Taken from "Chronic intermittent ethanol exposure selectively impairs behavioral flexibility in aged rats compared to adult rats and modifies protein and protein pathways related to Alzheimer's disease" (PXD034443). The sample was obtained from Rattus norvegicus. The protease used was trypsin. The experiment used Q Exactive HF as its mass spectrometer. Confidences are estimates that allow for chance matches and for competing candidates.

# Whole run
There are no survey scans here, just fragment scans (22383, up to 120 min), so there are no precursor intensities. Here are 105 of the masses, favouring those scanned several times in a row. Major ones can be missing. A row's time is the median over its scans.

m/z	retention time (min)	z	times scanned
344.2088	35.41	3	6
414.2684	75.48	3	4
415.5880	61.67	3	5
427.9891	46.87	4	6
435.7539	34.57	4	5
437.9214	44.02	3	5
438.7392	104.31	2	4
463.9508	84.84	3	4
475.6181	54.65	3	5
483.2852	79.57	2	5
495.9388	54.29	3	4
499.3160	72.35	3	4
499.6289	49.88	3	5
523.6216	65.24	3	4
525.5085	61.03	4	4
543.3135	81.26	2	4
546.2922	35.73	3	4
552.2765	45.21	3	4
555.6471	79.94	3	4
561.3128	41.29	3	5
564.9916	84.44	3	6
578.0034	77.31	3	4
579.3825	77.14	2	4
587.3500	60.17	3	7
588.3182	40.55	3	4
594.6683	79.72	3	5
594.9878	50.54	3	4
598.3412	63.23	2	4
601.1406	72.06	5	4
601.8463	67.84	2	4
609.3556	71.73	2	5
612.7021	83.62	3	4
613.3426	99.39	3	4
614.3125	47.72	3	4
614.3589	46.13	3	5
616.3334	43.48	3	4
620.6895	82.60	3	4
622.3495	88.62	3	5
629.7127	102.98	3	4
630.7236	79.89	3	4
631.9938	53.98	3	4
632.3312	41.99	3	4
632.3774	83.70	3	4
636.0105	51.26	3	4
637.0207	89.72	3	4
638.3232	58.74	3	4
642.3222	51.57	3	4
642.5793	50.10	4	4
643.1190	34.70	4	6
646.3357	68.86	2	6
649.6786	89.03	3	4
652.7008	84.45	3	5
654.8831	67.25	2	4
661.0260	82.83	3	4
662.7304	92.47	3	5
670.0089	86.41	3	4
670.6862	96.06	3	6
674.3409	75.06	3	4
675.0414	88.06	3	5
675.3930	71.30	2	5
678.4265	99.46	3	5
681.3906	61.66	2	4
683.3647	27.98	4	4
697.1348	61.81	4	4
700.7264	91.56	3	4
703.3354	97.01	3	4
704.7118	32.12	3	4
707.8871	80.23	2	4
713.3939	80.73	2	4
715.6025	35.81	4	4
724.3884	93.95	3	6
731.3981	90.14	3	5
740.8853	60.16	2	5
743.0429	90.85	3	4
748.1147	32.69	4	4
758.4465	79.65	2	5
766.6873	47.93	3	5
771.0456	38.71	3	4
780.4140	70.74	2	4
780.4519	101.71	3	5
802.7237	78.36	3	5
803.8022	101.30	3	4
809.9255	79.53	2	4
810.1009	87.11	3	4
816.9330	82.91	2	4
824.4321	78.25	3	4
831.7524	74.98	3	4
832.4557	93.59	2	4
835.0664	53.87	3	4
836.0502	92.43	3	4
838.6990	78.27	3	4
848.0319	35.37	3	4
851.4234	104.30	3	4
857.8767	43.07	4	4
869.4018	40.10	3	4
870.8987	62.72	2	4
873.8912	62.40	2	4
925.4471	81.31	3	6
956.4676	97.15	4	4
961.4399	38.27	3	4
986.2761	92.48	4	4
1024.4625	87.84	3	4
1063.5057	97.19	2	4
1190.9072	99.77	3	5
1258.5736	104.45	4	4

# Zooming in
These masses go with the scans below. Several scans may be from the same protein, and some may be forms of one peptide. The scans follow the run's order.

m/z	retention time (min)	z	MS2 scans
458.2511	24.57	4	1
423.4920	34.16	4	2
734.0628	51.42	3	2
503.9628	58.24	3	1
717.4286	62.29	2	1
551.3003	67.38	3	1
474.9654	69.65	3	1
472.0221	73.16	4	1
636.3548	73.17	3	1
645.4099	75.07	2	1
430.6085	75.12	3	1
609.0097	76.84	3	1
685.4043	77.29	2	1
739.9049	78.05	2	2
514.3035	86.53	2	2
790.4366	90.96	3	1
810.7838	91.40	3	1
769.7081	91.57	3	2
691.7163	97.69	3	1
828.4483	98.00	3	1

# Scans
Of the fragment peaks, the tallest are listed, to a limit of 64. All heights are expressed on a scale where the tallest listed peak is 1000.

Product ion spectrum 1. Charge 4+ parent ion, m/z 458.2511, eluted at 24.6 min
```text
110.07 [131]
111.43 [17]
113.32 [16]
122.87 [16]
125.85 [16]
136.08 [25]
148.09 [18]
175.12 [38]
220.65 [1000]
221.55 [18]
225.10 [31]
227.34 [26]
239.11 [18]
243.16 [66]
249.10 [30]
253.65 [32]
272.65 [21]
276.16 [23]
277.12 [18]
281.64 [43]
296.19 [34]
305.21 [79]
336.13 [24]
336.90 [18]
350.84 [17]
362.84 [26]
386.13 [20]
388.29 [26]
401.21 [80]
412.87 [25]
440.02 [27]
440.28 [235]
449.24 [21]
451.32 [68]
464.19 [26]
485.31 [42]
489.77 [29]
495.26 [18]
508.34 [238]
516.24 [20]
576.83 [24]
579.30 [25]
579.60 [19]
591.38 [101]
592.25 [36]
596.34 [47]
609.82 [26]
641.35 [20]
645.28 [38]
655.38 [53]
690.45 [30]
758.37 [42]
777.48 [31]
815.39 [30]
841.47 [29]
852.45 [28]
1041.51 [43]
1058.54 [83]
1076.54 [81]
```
Best hit: (+304.21)-YQQQHSVM(+15.99)GK(+304.21) (confidence 0.99)
Fragment assignments: 110.07: immonium H, 136.08: immonium Y, 305.21: whole tag, 440.28: a1, 451.32: y1, 489.77: y6^2+, 495.26: b5^2+, 508.34: y2, 579.30: b2-NH3, 591.38: y3-CH4SO, 596.34: b2, 655.38: y3, 690.45: y4-CH4SO, 777.48: y5-CH4SO, 841.47: y5, 852.45: b4, 1058.54: b6-H2O, 1076.54: b6

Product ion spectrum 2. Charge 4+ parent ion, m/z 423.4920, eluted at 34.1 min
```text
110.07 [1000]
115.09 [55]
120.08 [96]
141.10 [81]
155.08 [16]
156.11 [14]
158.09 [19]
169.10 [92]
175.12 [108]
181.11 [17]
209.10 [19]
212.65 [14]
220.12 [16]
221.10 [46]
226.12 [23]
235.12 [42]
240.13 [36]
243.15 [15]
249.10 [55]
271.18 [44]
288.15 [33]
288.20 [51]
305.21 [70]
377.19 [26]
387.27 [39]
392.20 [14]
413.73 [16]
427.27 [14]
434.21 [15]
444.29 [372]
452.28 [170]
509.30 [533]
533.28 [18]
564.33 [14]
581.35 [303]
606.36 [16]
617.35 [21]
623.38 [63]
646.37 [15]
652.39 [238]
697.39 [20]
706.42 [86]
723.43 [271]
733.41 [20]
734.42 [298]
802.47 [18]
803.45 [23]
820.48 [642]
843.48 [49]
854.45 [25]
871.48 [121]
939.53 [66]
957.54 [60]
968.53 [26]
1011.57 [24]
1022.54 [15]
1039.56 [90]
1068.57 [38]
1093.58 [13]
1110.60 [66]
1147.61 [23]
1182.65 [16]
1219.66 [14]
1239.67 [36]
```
Best hit: (+304.21)-FGPQHPAAHGVLR (confidence 0.99)
Fragment assignments: 110.07: immonium H, 120.08: immonium F, 141.10: int. PA-CO, 155.08: int. GP, 158.09: y1-NH3, 169.10: int. PA, 175.12: y1, 181.11: int. AH-CO, 209.10: int. AH, 226.12: int. PQ, 235.12: int. HP, 240.13: int. PAA, 271.18: y2-NH3, 288.20: y2, 305.21: whole tag, 377.19: int. HPAA, 387.27: y3, 427.27: y4-NH3, 434.21: int. QHPA, 444.29: y4, 452.28: b1, 509.30: b2, 533.28: int. PAAHGV, 564.33: y5-NH3, 581.35: y5, 606.36: b3, 652.39: y6, 706.42: a4, 723.43: y7, 734.42: b4, 803.45: y8-NH3, 820.48: y8, 843.48: a5, 854.45: b5-NH3, 871.48: b5, 957.54: y9, 968.53: b6, 1011.57: a7, 1022.54: b7-NH3, 1039.56: b7, 1068.57: y10-NH3, 1093.58: b8-NH3, 1110.60: b8, 1182.65: y11, 1239.67: y12

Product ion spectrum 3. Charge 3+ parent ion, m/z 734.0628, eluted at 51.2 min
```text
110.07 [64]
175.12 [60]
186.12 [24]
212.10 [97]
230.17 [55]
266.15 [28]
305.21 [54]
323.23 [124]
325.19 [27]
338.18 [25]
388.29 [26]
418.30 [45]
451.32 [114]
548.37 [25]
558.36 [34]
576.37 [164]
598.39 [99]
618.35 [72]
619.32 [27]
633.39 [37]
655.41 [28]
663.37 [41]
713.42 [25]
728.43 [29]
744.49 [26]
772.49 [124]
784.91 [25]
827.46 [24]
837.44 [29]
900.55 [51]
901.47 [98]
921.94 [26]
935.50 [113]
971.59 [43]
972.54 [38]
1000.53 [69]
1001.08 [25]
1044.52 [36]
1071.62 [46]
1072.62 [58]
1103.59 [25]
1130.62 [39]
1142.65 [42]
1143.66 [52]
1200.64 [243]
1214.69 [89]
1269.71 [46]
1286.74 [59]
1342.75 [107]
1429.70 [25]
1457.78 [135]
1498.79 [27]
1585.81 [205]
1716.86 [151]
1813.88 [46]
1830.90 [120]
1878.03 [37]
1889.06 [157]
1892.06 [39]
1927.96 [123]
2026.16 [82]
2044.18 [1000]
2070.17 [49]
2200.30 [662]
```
Best hit: (+304.21)-GQAGPEGVPPAPEEEK(+304.21) (confidence 0.90)
Fragment assignments: 305.21: whole tag, 451.32: y1, 618.35: b4, 901.47: b7, 935.50: y5, 972.54: a8, 1000.53: b8, 1103.59: y7, 1200.64: y8

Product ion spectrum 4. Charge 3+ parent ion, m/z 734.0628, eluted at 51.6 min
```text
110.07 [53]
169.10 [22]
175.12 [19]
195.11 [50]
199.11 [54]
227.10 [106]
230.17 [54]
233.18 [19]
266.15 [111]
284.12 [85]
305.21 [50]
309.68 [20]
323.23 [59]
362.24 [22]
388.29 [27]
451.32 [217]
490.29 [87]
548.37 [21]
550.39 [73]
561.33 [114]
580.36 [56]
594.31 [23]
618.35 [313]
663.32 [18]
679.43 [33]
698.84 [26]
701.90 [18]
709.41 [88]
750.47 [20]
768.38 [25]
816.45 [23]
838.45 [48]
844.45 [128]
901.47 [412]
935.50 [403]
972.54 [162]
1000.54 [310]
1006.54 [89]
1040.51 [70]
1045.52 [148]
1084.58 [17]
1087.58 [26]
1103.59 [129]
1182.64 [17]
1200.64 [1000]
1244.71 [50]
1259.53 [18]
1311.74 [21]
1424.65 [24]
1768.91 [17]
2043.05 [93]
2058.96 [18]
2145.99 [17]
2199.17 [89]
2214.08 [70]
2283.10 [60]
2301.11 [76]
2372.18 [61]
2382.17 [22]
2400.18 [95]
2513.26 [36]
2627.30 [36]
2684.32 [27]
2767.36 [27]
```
Same precursor as scan 3 and at about the same time. Recurring here: scan 3's b4, b7, b8, y1, y5, y7 and y8.
Best hit: (+304.21)-GQAGPEGVPPAPEEEK(+304.21) (confidence 0.99)
Fragment assignments: 169.10: int. PA, 195.11: int. PP, 199.11: int. PE-CO, 227.10: int. PE, 266.15: int. PPA, 284.12: int. GPE, 305.21: whole tag, 362.24: b1, 451.32: y1, 490.29: b2, 561.33: b3, 580.36: y2, 618.35: b4, 709.41: y3, 816.45: a6, 838.45: y4, 844.45: b6, 901.47: b7, 935.50: y5, 972.54: a8, 1000.54: b8, 1006.54: y6, 1103.59: y7, 1182.64: y8-H2O, 1200.64: y8

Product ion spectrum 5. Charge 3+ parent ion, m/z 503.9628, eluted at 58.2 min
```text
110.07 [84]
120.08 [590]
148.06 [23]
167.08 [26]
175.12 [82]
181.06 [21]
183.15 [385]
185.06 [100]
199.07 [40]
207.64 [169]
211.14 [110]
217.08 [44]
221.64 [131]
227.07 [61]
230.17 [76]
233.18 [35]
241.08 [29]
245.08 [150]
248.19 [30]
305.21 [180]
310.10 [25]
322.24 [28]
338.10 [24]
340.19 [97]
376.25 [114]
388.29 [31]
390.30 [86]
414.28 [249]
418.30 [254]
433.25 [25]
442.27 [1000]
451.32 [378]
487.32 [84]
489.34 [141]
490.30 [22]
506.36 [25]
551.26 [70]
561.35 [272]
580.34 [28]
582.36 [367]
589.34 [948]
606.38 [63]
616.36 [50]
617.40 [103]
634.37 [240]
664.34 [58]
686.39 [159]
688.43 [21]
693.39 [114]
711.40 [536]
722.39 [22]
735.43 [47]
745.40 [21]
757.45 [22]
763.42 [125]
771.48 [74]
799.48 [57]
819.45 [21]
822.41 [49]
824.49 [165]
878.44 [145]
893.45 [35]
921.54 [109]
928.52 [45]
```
Best hit: (+304.21)-HFPIEMK(+304.21) (confidence 0.99)
Fragment assignments: 110.07: immonium H, 120.08: immonium F, 183.15: int. PI-CO, 211.14: int. PI, 221.64: b1^2+, 305.21: whole tag, 340.19: int. PIE, 414.28: a1, 442.27: b1, 451.32: y1, 561.35: a2, 582.36: y2, 589.34: b2, 686.39: b3, 693.39: y3-H2O, 711.40: y3, 771.48: a4, 799.48: b4, 824.49: y4, 921.54: y5, 928.52: b5

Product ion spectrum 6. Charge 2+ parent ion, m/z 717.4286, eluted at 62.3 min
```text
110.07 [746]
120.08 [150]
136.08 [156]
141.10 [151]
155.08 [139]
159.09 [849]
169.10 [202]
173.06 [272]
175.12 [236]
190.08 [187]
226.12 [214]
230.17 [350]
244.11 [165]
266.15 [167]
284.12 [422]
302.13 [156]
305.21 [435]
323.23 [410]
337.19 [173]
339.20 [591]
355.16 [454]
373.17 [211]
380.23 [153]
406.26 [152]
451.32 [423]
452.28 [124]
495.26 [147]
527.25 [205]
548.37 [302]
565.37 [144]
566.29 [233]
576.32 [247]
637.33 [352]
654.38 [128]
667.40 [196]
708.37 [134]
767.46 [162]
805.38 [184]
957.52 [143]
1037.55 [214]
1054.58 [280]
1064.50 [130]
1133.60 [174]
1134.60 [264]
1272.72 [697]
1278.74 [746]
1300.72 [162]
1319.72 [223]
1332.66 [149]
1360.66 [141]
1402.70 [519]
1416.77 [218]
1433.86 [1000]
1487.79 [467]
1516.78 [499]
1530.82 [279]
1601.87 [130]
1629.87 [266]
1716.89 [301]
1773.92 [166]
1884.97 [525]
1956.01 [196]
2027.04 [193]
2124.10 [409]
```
Best hit: (+304.21)-TFTLSEK(+304.21) (confidence 0.90)
Fragment assignments: 120.08: immonium F, 305.21: whole tag, 406.26: b1, 451.32: y1, 654.38: b3, 667.40: y3, 767.46: b4, 1433.86: parent

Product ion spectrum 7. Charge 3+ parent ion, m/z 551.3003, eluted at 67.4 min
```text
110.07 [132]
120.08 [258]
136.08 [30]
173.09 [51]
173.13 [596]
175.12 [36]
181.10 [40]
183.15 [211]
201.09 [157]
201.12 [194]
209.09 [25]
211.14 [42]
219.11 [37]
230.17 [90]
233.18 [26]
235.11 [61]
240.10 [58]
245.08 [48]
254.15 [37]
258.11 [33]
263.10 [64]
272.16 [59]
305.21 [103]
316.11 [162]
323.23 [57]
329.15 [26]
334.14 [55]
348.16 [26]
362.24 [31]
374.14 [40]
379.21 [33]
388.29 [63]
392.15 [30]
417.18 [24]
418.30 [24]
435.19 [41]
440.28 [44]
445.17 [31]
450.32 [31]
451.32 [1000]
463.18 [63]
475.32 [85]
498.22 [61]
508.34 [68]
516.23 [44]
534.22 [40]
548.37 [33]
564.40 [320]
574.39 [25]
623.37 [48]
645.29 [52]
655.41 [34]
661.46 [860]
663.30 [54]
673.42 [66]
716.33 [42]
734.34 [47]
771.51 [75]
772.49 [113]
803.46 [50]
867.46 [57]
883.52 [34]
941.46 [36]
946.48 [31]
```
Best hit: SLAEDFAEQPIK(+304.21) (confidence 0.99)
Fragment assignments: 120.08: immonium F, 173.09: int. AE-CO, 173.13: a2, 183.15: int. PI-CO, 201.09: int. AE, 201.12: b2, 211.14: int. PI, 219.11: int. FA, 235.11: int. DF-CO, 240.10: int. EQ-H2O, 245.08: int. ED, 254.15: b3-H2O, 258.11: int. EQ, 263.10: int. DF, 272.16: b3, 305.21: whole tag, 316.11: int. AED, 329.15: int. AEQ, 334.14: int. DFA, 348.16: int. FAE, 374.14: int. EDF-H2O, 392.15: int. EDF, 451.32: y1, 463.18: int. AEDF, 498.22: b5-H2O, 516.23: b5, 564.40: y2, 645.29: b6-H2O, 661.46: y3, 663.30: b6, 716.33: b7-H2O, 734.34: b7, 771.51: y4-H2O, 772.49: y4-NH3

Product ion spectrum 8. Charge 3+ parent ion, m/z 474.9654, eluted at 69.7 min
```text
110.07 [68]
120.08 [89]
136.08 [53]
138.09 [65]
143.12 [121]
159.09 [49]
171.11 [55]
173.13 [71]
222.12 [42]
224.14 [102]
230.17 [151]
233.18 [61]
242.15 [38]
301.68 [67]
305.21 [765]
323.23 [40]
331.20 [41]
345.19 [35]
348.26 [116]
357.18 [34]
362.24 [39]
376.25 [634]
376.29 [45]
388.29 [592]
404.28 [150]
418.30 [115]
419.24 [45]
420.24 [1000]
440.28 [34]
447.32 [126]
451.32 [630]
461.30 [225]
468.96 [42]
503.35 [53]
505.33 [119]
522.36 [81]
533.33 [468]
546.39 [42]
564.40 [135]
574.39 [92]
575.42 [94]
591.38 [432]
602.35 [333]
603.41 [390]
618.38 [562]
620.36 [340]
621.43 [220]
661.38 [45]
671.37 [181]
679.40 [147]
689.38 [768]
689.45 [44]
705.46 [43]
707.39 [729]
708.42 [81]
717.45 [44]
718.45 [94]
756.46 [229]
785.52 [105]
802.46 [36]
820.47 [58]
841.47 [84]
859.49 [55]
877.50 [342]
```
Best hit: (+304.21)-DLQITPK(+304.21) (confidence 0.40)
Fragment assignments: 305.21: whole tag, 420.24: b1, 451.32: y1, 468.96: parent-H2O^3+, 505.33: a2, 533.33: b2, 661.38: b3, 756.46: b4-H2O

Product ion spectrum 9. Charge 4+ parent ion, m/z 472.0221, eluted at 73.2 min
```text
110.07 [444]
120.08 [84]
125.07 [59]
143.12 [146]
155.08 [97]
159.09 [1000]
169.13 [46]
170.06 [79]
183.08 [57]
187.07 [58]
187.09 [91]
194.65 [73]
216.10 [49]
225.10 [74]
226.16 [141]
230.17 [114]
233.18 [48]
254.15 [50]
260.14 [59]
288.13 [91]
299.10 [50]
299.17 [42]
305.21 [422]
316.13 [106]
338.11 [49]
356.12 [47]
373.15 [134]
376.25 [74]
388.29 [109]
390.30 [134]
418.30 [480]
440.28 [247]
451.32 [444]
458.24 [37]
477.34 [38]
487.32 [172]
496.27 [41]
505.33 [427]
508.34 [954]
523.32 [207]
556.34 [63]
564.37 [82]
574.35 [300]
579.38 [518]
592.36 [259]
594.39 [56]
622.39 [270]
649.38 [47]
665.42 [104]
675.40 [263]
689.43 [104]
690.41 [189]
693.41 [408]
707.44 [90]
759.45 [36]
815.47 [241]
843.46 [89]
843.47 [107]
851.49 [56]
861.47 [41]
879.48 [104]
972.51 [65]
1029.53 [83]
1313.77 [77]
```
Best hit: (+304.21)-LSSTWEGIQAGK(+304.21) (confidence 0.99)
Fragment assignments: 159.09: immonium W, 187.07: int. EG, 226.16: y1^2+, 260.14: int. TW-CO, 288.13: int. TW, 299.17: int. GIQ, 305.21: whole tag, 316.13: int. WE, 373.15: int. WEG, 390.30: a1, 418.30: b1, 451.32: y1, 477.34: a2, 487.32: b2-H2O, 505.33: b2, 508.34: y2, 564.37: a3, 574.35: b3-H2O, 579.38: y3, 592.36: b3, 665.42: a4, 675.40: b4-H2O, 689.43: y4-H2O, 690.41: y4-NH3, 693.41: b4, 707.44: y4, 851.49: a5, 861.47: b5-H2O, 879.48: b5

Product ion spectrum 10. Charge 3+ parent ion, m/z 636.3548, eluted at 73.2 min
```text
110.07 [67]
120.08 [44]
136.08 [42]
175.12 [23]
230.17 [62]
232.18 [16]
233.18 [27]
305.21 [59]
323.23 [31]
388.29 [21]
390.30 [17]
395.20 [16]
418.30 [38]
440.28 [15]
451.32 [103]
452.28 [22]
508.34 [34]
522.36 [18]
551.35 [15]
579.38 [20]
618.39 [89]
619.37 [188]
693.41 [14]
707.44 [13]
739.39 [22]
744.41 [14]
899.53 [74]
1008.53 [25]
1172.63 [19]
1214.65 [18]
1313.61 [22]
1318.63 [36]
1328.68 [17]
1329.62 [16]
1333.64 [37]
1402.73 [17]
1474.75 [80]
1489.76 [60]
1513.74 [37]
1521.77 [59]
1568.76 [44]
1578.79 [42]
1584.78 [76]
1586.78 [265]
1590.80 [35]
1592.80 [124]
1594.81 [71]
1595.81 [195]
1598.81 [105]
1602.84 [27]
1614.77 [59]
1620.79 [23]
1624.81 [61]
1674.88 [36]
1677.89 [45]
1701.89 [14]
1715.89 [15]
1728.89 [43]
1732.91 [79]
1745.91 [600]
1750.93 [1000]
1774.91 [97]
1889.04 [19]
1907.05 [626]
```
Best hit: unidentified

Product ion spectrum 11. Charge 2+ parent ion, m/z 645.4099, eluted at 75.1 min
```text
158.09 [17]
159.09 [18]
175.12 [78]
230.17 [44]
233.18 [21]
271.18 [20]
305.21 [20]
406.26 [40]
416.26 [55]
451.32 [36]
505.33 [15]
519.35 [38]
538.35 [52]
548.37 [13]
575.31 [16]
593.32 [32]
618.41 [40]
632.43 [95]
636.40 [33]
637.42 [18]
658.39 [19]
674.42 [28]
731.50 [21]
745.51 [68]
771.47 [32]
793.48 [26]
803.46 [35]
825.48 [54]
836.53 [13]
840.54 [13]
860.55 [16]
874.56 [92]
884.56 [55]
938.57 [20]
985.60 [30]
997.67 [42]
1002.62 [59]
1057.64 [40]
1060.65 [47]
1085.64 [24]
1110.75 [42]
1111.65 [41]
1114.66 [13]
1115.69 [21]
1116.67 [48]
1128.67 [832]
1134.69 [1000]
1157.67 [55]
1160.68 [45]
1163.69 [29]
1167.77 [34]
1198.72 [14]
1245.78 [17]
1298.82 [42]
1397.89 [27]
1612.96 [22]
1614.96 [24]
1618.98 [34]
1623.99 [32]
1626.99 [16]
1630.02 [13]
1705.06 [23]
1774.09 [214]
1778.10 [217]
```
Best hit: (+304.21)-TIILEQLR (confidence 0.99)
Fragment assignments: 158.09: y1-NH3, 175.12: y1, 271.18: y2-NH3, 305.21: whole tag, 406.26: b1, 416.26: y3, 519.35: b2, 632.43: b3, 636.40: parent-H2O^2+, 658.39: y5, 745.51: b4, 771.47: y6, 874.56: b5, 884.56: y7, 1002.62: b6, 1115.69: b7

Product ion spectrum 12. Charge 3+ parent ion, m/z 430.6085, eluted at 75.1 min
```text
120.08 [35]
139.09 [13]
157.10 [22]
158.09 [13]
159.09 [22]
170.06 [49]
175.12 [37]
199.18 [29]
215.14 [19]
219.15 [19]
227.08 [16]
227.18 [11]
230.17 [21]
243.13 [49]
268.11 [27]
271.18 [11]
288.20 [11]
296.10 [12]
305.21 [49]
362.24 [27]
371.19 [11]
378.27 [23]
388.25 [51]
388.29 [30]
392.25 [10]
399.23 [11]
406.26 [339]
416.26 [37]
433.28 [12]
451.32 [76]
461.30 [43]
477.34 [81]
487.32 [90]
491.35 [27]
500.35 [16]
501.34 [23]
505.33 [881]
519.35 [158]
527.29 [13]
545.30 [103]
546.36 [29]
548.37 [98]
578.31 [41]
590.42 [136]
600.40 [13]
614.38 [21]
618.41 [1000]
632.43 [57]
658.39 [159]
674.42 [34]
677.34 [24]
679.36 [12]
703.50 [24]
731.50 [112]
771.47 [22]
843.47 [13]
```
Same neutral mass as scan 11, in a different charge state and at about the same time. The peaks in common include scan 11's b1, b2, b3, y1, y3, y5 and y6.
Best hit: (+304.21)-TIILEQLR (confidence 0.99)
Fragment assignments: 158.09: y1-NH3, 175.12: y1, 271.18: y2-NH3, 288.20: y2, 305.21: whole tag, 371.19: int. LEQ, 378.27: a1, 399.23: y3-NH3, 406.26: b1, 416.26: y3, 491.35: a2, 501.34: b2-H2O, 519.35: b2, 527.29: y4-H2O, 545.30: y4, 632.43: b3, 658.39: y5, 771.47: y6

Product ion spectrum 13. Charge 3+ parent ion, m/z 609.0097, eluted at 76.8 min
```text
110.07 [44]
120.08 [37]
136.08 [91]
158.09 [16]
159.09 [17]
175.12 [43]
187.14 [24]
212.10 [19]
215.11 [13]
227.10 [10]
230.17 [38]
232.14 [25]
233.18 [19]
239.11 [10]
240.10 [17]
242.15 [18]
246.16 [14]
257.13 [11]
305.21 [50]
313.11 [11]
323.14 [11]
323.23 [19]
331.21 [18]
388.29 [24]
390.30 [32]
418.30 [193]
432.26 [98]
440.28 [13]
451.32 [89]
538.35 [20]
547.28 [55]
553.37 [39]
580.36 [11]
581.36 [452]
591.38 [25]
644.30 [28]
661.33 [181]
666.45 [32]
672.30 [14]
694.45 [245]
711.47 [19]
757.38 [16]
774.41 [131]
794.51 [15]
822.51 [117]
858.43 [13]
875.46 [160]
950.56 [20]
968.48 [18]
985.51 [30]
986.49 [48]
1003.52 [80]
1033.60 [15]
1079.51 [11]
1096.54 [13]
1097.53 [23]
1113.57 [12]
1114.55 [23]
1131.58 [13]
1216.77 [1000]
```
Best hit: (+304.21)-LYLQQTLNDTVGR (confidence 0.99)
Fragment assignments: 136.08: immonium Y, 158.09: y1-NH3, 175.12: y1, 215.11: y2-NH3, 232.14: y2, 242.15: int. LQ, 257.13: int. QQ, 305.21: whole tag, 331.21: y3, 390.30: a1, 418.30: b1, 432.26: y4, 547.28: y5, 553.37: a2, 581.36: b2, 644.30: y6-NH3, 661.33: y6, 666.45: a3, 694.45: b3, 757.38: y7-NH3, 774.41: y7, 794.51: a4, 822.51: b4, 858.43: y8-NH3, 875.46: y8, 950.56: b5, 985.51: y9-H2O, 986.49: y9-NH3, 1003.52: y9, 1033.60: b6-H2O, 1113.57: y10-H2O, 1114.55: y10-NH3, 1131.58: y10

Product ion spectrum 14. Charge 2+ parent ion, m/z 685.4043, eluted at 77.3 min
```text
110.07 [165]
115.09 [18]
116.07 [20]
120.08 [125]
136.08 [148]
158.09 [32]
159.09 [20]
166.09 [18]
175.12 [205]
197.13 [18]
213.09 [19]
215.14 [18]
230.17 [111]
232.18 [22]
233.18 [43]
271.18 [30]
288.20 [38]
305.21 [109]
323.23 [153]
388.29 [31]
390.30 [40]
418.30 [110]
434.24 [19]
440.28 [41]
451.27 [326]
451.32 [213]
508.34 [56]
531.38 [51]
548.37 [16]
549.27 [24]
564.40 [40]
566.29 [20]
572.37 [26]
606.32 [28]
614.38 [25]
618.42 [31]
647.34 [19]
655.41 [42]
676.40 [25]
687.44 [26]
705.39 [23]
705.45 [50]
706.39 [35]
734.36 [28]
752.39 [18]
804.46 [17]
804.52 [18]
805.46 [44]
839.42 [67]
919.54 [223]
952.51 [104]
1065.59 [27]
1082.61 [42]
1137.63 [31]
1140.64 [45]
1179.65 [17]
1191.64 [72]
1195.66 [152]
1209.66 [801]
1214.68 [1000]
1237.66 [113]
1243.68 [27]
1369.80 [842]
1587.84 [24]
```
Best hit: (+304.21)-LISSVDYLR (confidence 0.99)
Fragment assignments: 136.08: immonium Y, 158.09: y1-NH3, 175.12: y1, 271.18: y2-NH3, 288.20: y2, 305.21: whole tag, 390.30: a1, 418.30: b1, 434.24: y3-NH3, 451.27: y3, 531.38: b2, 549.27: y4-NH3, 566.29: y4, 618.42: b3, 676.40: parent-H2O^2+, 687.44: b4-H2O, 705.45: b4, 752.39: y6, 804.52: b5, 839.42: y7, 919.54: b6, 952.51: y8, 1082.61: b7, 1369.80: parent

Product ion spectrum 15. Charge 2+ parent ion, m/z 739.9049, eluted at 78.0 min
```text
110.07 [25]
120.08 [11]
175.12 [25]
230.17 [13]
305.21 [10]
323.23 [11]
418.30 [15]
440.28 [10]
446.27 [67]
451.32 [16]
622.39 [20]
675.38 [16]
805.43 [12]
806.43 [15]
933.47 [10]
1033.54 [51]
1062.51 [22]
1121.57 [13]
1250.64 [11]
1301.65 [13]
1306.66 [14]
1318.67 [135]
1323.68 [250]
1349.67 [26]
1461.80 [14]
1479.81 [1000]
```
Best hit: (+304.21)-LEEEIDSLAR (confidence 0.90)
Fragment assignments: 175.12: y1, 305.21: whole tag, 418.30: b1, 446.27: y4, 805.43: b4, 1033.54: b6

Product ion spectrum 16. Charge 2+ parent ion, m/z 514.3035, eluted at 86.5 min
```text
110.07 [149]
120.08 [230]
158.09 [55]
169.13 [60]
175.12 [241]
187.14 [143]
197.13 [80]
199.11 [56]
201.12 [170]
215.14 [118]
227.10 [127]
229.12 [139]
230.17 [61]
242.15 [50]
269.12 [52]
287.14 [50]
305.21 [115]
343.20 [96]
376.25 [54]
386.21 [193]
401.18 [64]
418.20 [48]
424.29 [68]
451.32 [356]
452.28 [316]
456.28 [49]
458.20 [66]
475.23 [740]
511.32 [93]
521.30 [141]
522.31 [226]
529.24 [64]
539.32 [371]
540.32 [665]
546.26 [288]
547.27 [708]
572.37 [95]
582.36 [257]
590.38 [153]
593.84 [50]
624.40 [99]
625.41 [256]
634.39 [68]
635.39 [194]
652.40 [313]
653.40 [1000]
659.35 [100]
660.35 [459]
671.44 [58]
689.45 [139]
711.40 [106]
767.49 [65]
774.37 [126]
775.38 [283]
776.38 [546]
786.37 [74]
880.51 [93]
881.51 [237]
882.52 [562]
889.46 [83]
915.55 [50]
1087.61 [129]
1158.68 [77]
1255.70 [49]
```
Best hit: no reliable match
Part of the spectrum fits: (+304.21)-FSLIDLAGNER, 3+, precursor 513.62. Ions: 175.12: y1, 418.20: y3, 475.23: y4, 539.32: b2, 546.26: y5, 652.40: b3, 659.35: y6, 774.37: y7, 880.51: b5

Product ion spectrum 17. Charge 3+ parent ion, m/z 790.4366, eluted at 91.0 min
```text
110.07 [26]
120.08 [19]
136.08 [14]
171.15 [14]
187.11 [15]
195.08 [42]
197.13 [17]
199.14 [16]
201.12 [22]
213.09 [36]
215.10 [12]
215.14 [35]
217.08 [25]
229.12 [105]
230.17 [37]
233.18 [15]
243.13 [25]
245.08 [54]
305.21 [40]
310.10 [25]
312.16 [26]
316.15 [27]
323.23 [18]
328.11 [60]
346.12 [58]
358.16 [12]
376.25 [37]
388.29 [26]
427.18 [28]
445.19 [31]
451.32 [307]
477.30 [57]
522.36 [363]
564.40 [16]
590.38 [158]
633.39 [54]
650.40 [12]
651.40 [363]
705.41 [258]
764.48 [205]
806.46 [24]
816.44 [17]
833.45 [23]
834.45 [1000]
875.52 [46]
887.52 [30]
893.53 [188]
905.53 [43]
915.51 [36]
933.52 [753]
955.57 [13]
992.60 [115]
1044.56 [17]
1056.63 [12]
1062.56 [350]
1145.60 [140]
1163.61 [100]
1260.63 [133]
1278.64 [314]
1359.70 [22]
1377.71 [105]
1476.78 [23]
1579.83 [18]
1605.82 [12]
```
Best hit: (+304.21)-ATIDEVETDVVEIEAK(+304.21) (confidence 0.99)
Fragment assignments: 171.15: int. VV-CO, 187.11: int. DV-CO, 197.13: int. TI-H2O, 199.14: int. VV, 201.12: int. ID-CO, 215.10: int. DV, 215.14: int. TI, 217.08: int. TD, 229.12: int. ID, 243.13: int. EI, 245.08: int. DE, 305.21: whole tag, 316.15: int. TDV, 328.11: int. ETD-H2O, 346.12: int. ETD, 358.16: int. IDE, 376.25: b1, 445.19: int. VETD, 451.32: y1, 477.30: b2, 522.36: y2, 590.38: b3, 633.39: y3-H2O, 651.40: y3, 705.41: b4, 764.48: y4, 806.46: a5, 816.44: b5-H2O, 834.45: b5, 875.52: y5-H2O, 893.53: y5, 905.53: a6, 915.51: b6-H2O, 933.52: b6, 992.60: y6, 1044.56: b7-H2O, 1062.56: b7, 1145.60: b8-H2O, 1163.61: b8, 1260.63: b9-H2O, 1278.64: b9, 1359.70: b10-H2O, 1377.71: b10, 1476.78: b11, 1605.82: b12

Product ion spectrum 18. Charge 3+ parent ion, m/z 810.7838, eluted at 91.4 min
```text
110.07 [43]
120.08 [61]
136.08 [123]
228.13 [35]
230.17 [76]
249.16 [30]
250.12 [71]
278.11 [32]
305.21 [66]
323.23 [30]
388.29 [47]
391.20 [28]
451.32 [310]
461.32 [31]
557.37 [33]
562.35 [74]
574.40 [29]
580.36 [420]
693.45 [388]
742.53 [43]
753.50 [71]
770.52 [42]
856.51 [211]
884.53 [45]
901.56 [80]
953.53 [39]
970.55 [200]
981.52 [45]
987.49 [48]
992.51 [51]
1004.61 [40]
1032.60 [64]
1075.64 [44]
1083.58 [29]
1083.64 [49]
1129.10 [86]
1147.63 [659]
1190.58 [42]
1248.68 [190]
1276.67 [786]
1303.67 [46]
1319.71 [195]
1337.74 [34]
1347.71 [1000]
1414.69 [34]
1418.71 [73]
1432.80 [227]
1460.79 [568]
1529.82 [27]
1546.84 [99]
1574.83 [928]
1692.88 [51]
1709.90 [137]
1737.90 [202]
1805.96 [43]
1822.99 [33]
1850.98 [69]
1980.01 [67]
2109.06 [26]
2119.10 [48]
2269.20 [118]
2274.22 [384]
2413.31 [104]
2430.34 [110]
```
Best hit: (+304.21)-RLPVMMDEALNYLEK(+304.21) (confidence 0.99)
Fragment assignments: 136.08: immonium Y, 228.13: int. LN, 250.12: int. NY-CO, 278.11: int. NY, 305.21: whole tag, 391.20: int. LNY, 451.32: y1, 461.32: b1, 557.37: b2-NH3, 562.35: y2-H2O, 574.40: b2, 580.36: y2, 693.45: y3, 742.53: a4, 753.50: b4-NH3, 770.52: b4, 856.51: y4, 884.53: b5-NH3, 901.56: b5, 953.53: y5-NH3, 970.55: y5, 1004.61: a6, 1032.60: b6, 1083.64: y6, 1147.63: b7, 1248.68: a8, 1276.67: b8, 1319.71: a9, 1347.71: b9, 1432.80: a10, 1460.79: b10, 1546.84: a11, 1574.83: b11, 1709.90: a12, 1737.90: b12, 1822.99: a13, 1850.98: b13, 1980.01: b14, 2430.34: parent

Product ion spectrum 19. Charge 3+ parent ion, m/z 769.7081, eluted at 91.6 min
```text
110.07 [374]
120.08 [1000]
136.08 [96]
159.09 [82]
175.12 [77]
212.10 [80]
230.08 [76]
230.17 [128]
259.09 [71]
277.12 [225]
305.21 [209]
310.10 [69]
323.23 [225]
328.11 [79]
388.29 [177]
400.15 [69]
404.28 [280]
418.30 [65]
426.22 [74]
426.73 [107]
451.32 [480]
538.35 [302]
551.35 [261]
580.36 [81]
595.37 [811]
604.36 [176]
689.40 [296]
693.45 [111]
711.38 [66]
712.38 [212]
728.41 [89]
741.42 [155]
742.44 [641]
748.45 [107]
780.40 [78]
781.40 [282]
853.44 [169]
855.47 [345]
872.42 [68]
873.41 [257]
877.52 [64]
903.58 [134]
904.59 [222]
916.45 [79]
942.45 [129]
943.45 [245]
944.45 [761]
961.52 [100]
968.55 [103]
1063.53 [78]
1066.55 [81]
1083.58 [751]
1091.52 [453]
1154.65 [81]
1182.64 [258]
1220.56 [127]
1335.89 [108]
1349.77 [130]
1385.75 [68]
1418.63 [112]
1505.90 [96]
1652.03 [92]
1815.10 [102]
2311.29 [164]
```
Best hit: (+304.21)-VFC(+57.02)C(+57.02)AFEESMFGSK(+304.21) (confidence 0.99)
Fragment assignments: 120.08: immonium F, 305.21: whole tag, 404.28: b1, 451.32: y1, 538.35: y2, 551.35: b2, 595.37: y3, 711.38: b3, 742.44: y4, 855.47: y5-H2O, 942.45: b5

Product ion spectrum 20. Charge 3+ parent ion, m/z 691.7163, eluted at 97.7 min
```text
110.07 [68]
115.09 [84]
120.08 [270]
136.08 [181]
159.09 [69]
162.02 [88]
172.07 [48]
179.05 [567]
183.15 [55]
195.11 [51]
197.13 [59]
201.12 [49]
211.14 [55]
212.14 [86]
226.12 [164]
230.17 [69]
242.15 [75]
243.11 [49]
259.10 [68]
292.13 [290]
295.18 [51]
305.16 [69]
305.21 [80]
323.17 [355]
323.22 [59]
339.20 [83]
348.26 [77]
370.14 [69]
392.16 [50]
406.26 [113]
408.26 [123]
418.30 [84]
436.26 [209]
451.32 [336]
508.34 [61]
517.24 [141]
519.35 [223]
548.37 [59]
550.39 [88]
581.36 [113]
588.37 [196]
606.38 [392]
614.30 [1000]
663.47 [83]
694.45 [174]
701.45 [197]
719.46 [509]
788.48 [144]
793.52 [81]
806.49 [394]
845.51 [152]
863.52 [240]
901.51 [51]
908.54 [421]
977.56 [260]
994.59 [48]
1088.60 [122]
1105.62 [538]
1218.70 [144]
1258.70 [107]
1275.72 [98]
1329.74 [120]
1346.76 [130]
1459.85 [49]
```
Best hit: (+304.21)-TLSLSGNQLGALPPQLC(+57.02) (confidence 0.99)
Fragment assignments: 172.07: int. GN, 179.05: y1, 183.15: int. LP-CO, 195.11: int. PP, 201.12: int. LS, 211.14: int. LP, 226.12: int. PQ, 242.15: int. QL, 243.11: int. NQ, 259.10: int. SGN, 292.13: y2, 305.21: whole tag, 323.17: int. PPQ, 339.20: int. PQL, 406.26: b1, 436.26: int. LPPQ, 517.24: y4, 519.35: b2, 588.37: b3-H2O, 606.38: b3, 614.30: y5, 701.45: b4-H2O, 719.46: b4, 788.48: b5-H2O, 806.49: b5, 845.51: b6-H2O, 863.52: b6, 977.56: b7, 1088.60: b8-NH3, 1105.62: b8, 1218.70: b9, 1258.70: b10-NH3, 1275.72: b10, 1329.74: b11-NH3, 1346.76: b11, 1459.85: b12

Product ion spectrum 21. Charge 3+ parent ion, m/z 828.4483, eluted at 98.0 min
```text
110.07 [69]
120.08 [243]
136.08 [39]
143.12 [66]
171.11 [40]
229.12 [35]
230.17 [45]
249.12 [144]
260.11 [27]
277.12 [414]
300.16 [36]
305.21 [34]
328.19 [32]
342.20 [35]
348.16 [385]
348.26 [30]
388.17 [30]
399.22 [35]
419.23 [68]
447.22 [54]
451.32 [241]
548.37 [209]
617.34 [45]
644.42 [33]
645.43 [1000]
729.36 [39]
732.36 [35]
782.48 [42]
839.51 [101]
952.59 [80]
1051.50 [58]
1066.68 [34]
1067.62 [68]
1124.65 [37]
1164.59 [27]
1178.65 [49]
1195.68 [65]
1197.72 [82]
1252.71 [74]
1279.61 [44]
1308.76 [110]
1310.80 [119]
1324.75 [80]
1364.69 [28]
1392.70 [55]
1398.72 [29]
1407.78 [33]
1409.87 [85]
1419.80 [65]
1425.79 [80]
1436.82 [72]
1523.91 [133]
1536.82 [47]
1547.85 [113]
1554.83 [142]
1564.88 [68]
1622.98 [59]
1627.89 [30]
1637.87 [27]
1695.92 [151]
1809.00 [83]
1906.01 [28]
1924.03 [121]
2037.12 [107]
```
Best hit: FEAVLDLMQQLQDLGHPPK(+304.21) (confidence 0.99)
Fragment assignments: 110.07: immonium H, 120.08: immonium F, 143.12: int. AV-CO, 171.11: int. AV, 229.12: int. LD, 249.12: a2, 260.11: int. MQ, 277.12: b2, 300.16: int. EAV, 305.21: whole tag, 328.19: int. VLD, 342.20: int. LDL, 348.16: b3, 388.17: int. MQQ, 399.22: int. AVLD, 419.23: a4, 447.22: b4, 451.32: y1, 548.37: y2, 645.43: y3, 782.48: y4, 839.51: y5, 952.59: y6, 1067.62: y7, 1178.65: y8-NH3, 1195.68: y8, 1308.76: y9, 1398.72: b12-H2O, 1419.80: y10-NH3, 1436.82: y10, 1547.85: y11-NH3, 1564.88: y11, 1695.92: y12, 1809.00: y13, 1906.01: y14-H2O, 1924.03: y14, 2037.12: y15

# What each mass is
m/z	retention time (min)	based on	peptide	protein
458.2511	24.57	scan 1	(+304.21)-YQQQHSVM(+15.99)GK(+304.21)	Pex19
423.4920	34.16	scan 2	(+304.21)-FGPQHPAAHGVLR	Ndufs2
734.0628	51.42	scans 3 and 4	(+304.21)-GQAGPEGVPPAPEEEK(+304.21)	Hyou1
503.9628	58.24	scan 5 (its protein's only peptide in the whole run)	(+304.21)-HFPIEMK(+304.21)	Exd2 (rests on one peptide)
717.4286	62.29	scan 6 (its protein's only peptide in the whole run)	(+304.21)-TFTLSEK(+304.21)	Slain1 (rests on one peptide)
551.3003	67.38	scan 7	SLAEDFAEQPIK(+304.21)	Hyou1
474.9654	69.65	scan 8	(+304.21)-DLQITPK(+304.21) (only a guess)	Dstyk, if the peptide is right
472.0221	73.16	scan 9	(+304.21)-LSSTWEGIQAGK(+304.21)	Taldo1
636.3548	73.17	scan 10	unknown	-
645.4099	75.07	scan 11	(+304.21)-TIILEQLR	Gabbr2
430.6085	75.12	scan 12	(+304.21)-TIILEQLR	Gabbr2
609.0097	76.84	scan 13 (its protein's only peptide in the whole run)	(+304.21)-LYLQQTLNDTVGR	Hif1an (rests on one peptide)
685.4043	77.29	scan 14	(+304.21)-LISSVDYLR	Dstyk
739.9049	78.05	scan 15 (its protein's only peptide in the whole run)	(+304.21)-LEEEIDSLAR	Npdc1 (rests on one peptide)
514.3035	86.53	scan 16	unknown	-
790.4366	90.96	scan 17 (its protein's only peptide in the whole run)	(+304.21)-ATIDEVETDVVEIEAK(+304.21)	Acap3 (rests on one peptide)
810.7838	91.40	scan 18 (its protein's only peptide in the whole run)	(+304.21)-RLPVMMDEALNYLEK(+304.21)	Alg5 (rests on one peptide)
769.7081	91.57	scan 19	(+304.21)-VFC(+57.02)C(+57.02)AFEESMFGSK(+304.21)	Gabbr2
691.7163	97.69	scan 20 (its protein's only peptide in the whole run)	(+304.21)-TLSLSGNQLGALPPQLC(+57.02)	Lrrc57 (rests on one peptide)
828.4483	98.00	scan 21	FEAVLDLMQQLQDLGHPPK(+304.21)	Pex19

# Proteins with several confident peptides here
- Scans 1 and 21: 2 peptides of Peroxisomal biogenesis factor 19 (Pex19, Q9QYU1). These scans cover residues 218-227 and 248-266 of its 299 residues.
- Scans 3, 4 and 7: 2 peptides of Hypoxia up-regulated protein 1 (Hyou1, Q63617). These scans cover residues 159-170 and 670-685 of its 999 residues.
- Scans 11, 12 and 19: 2 peptides of Gamma-aminobutyric acid type B receptor subunit 2 (Gabbr2, O88871). These scans cover residues 262-275 and 467-474 of its 940 residues.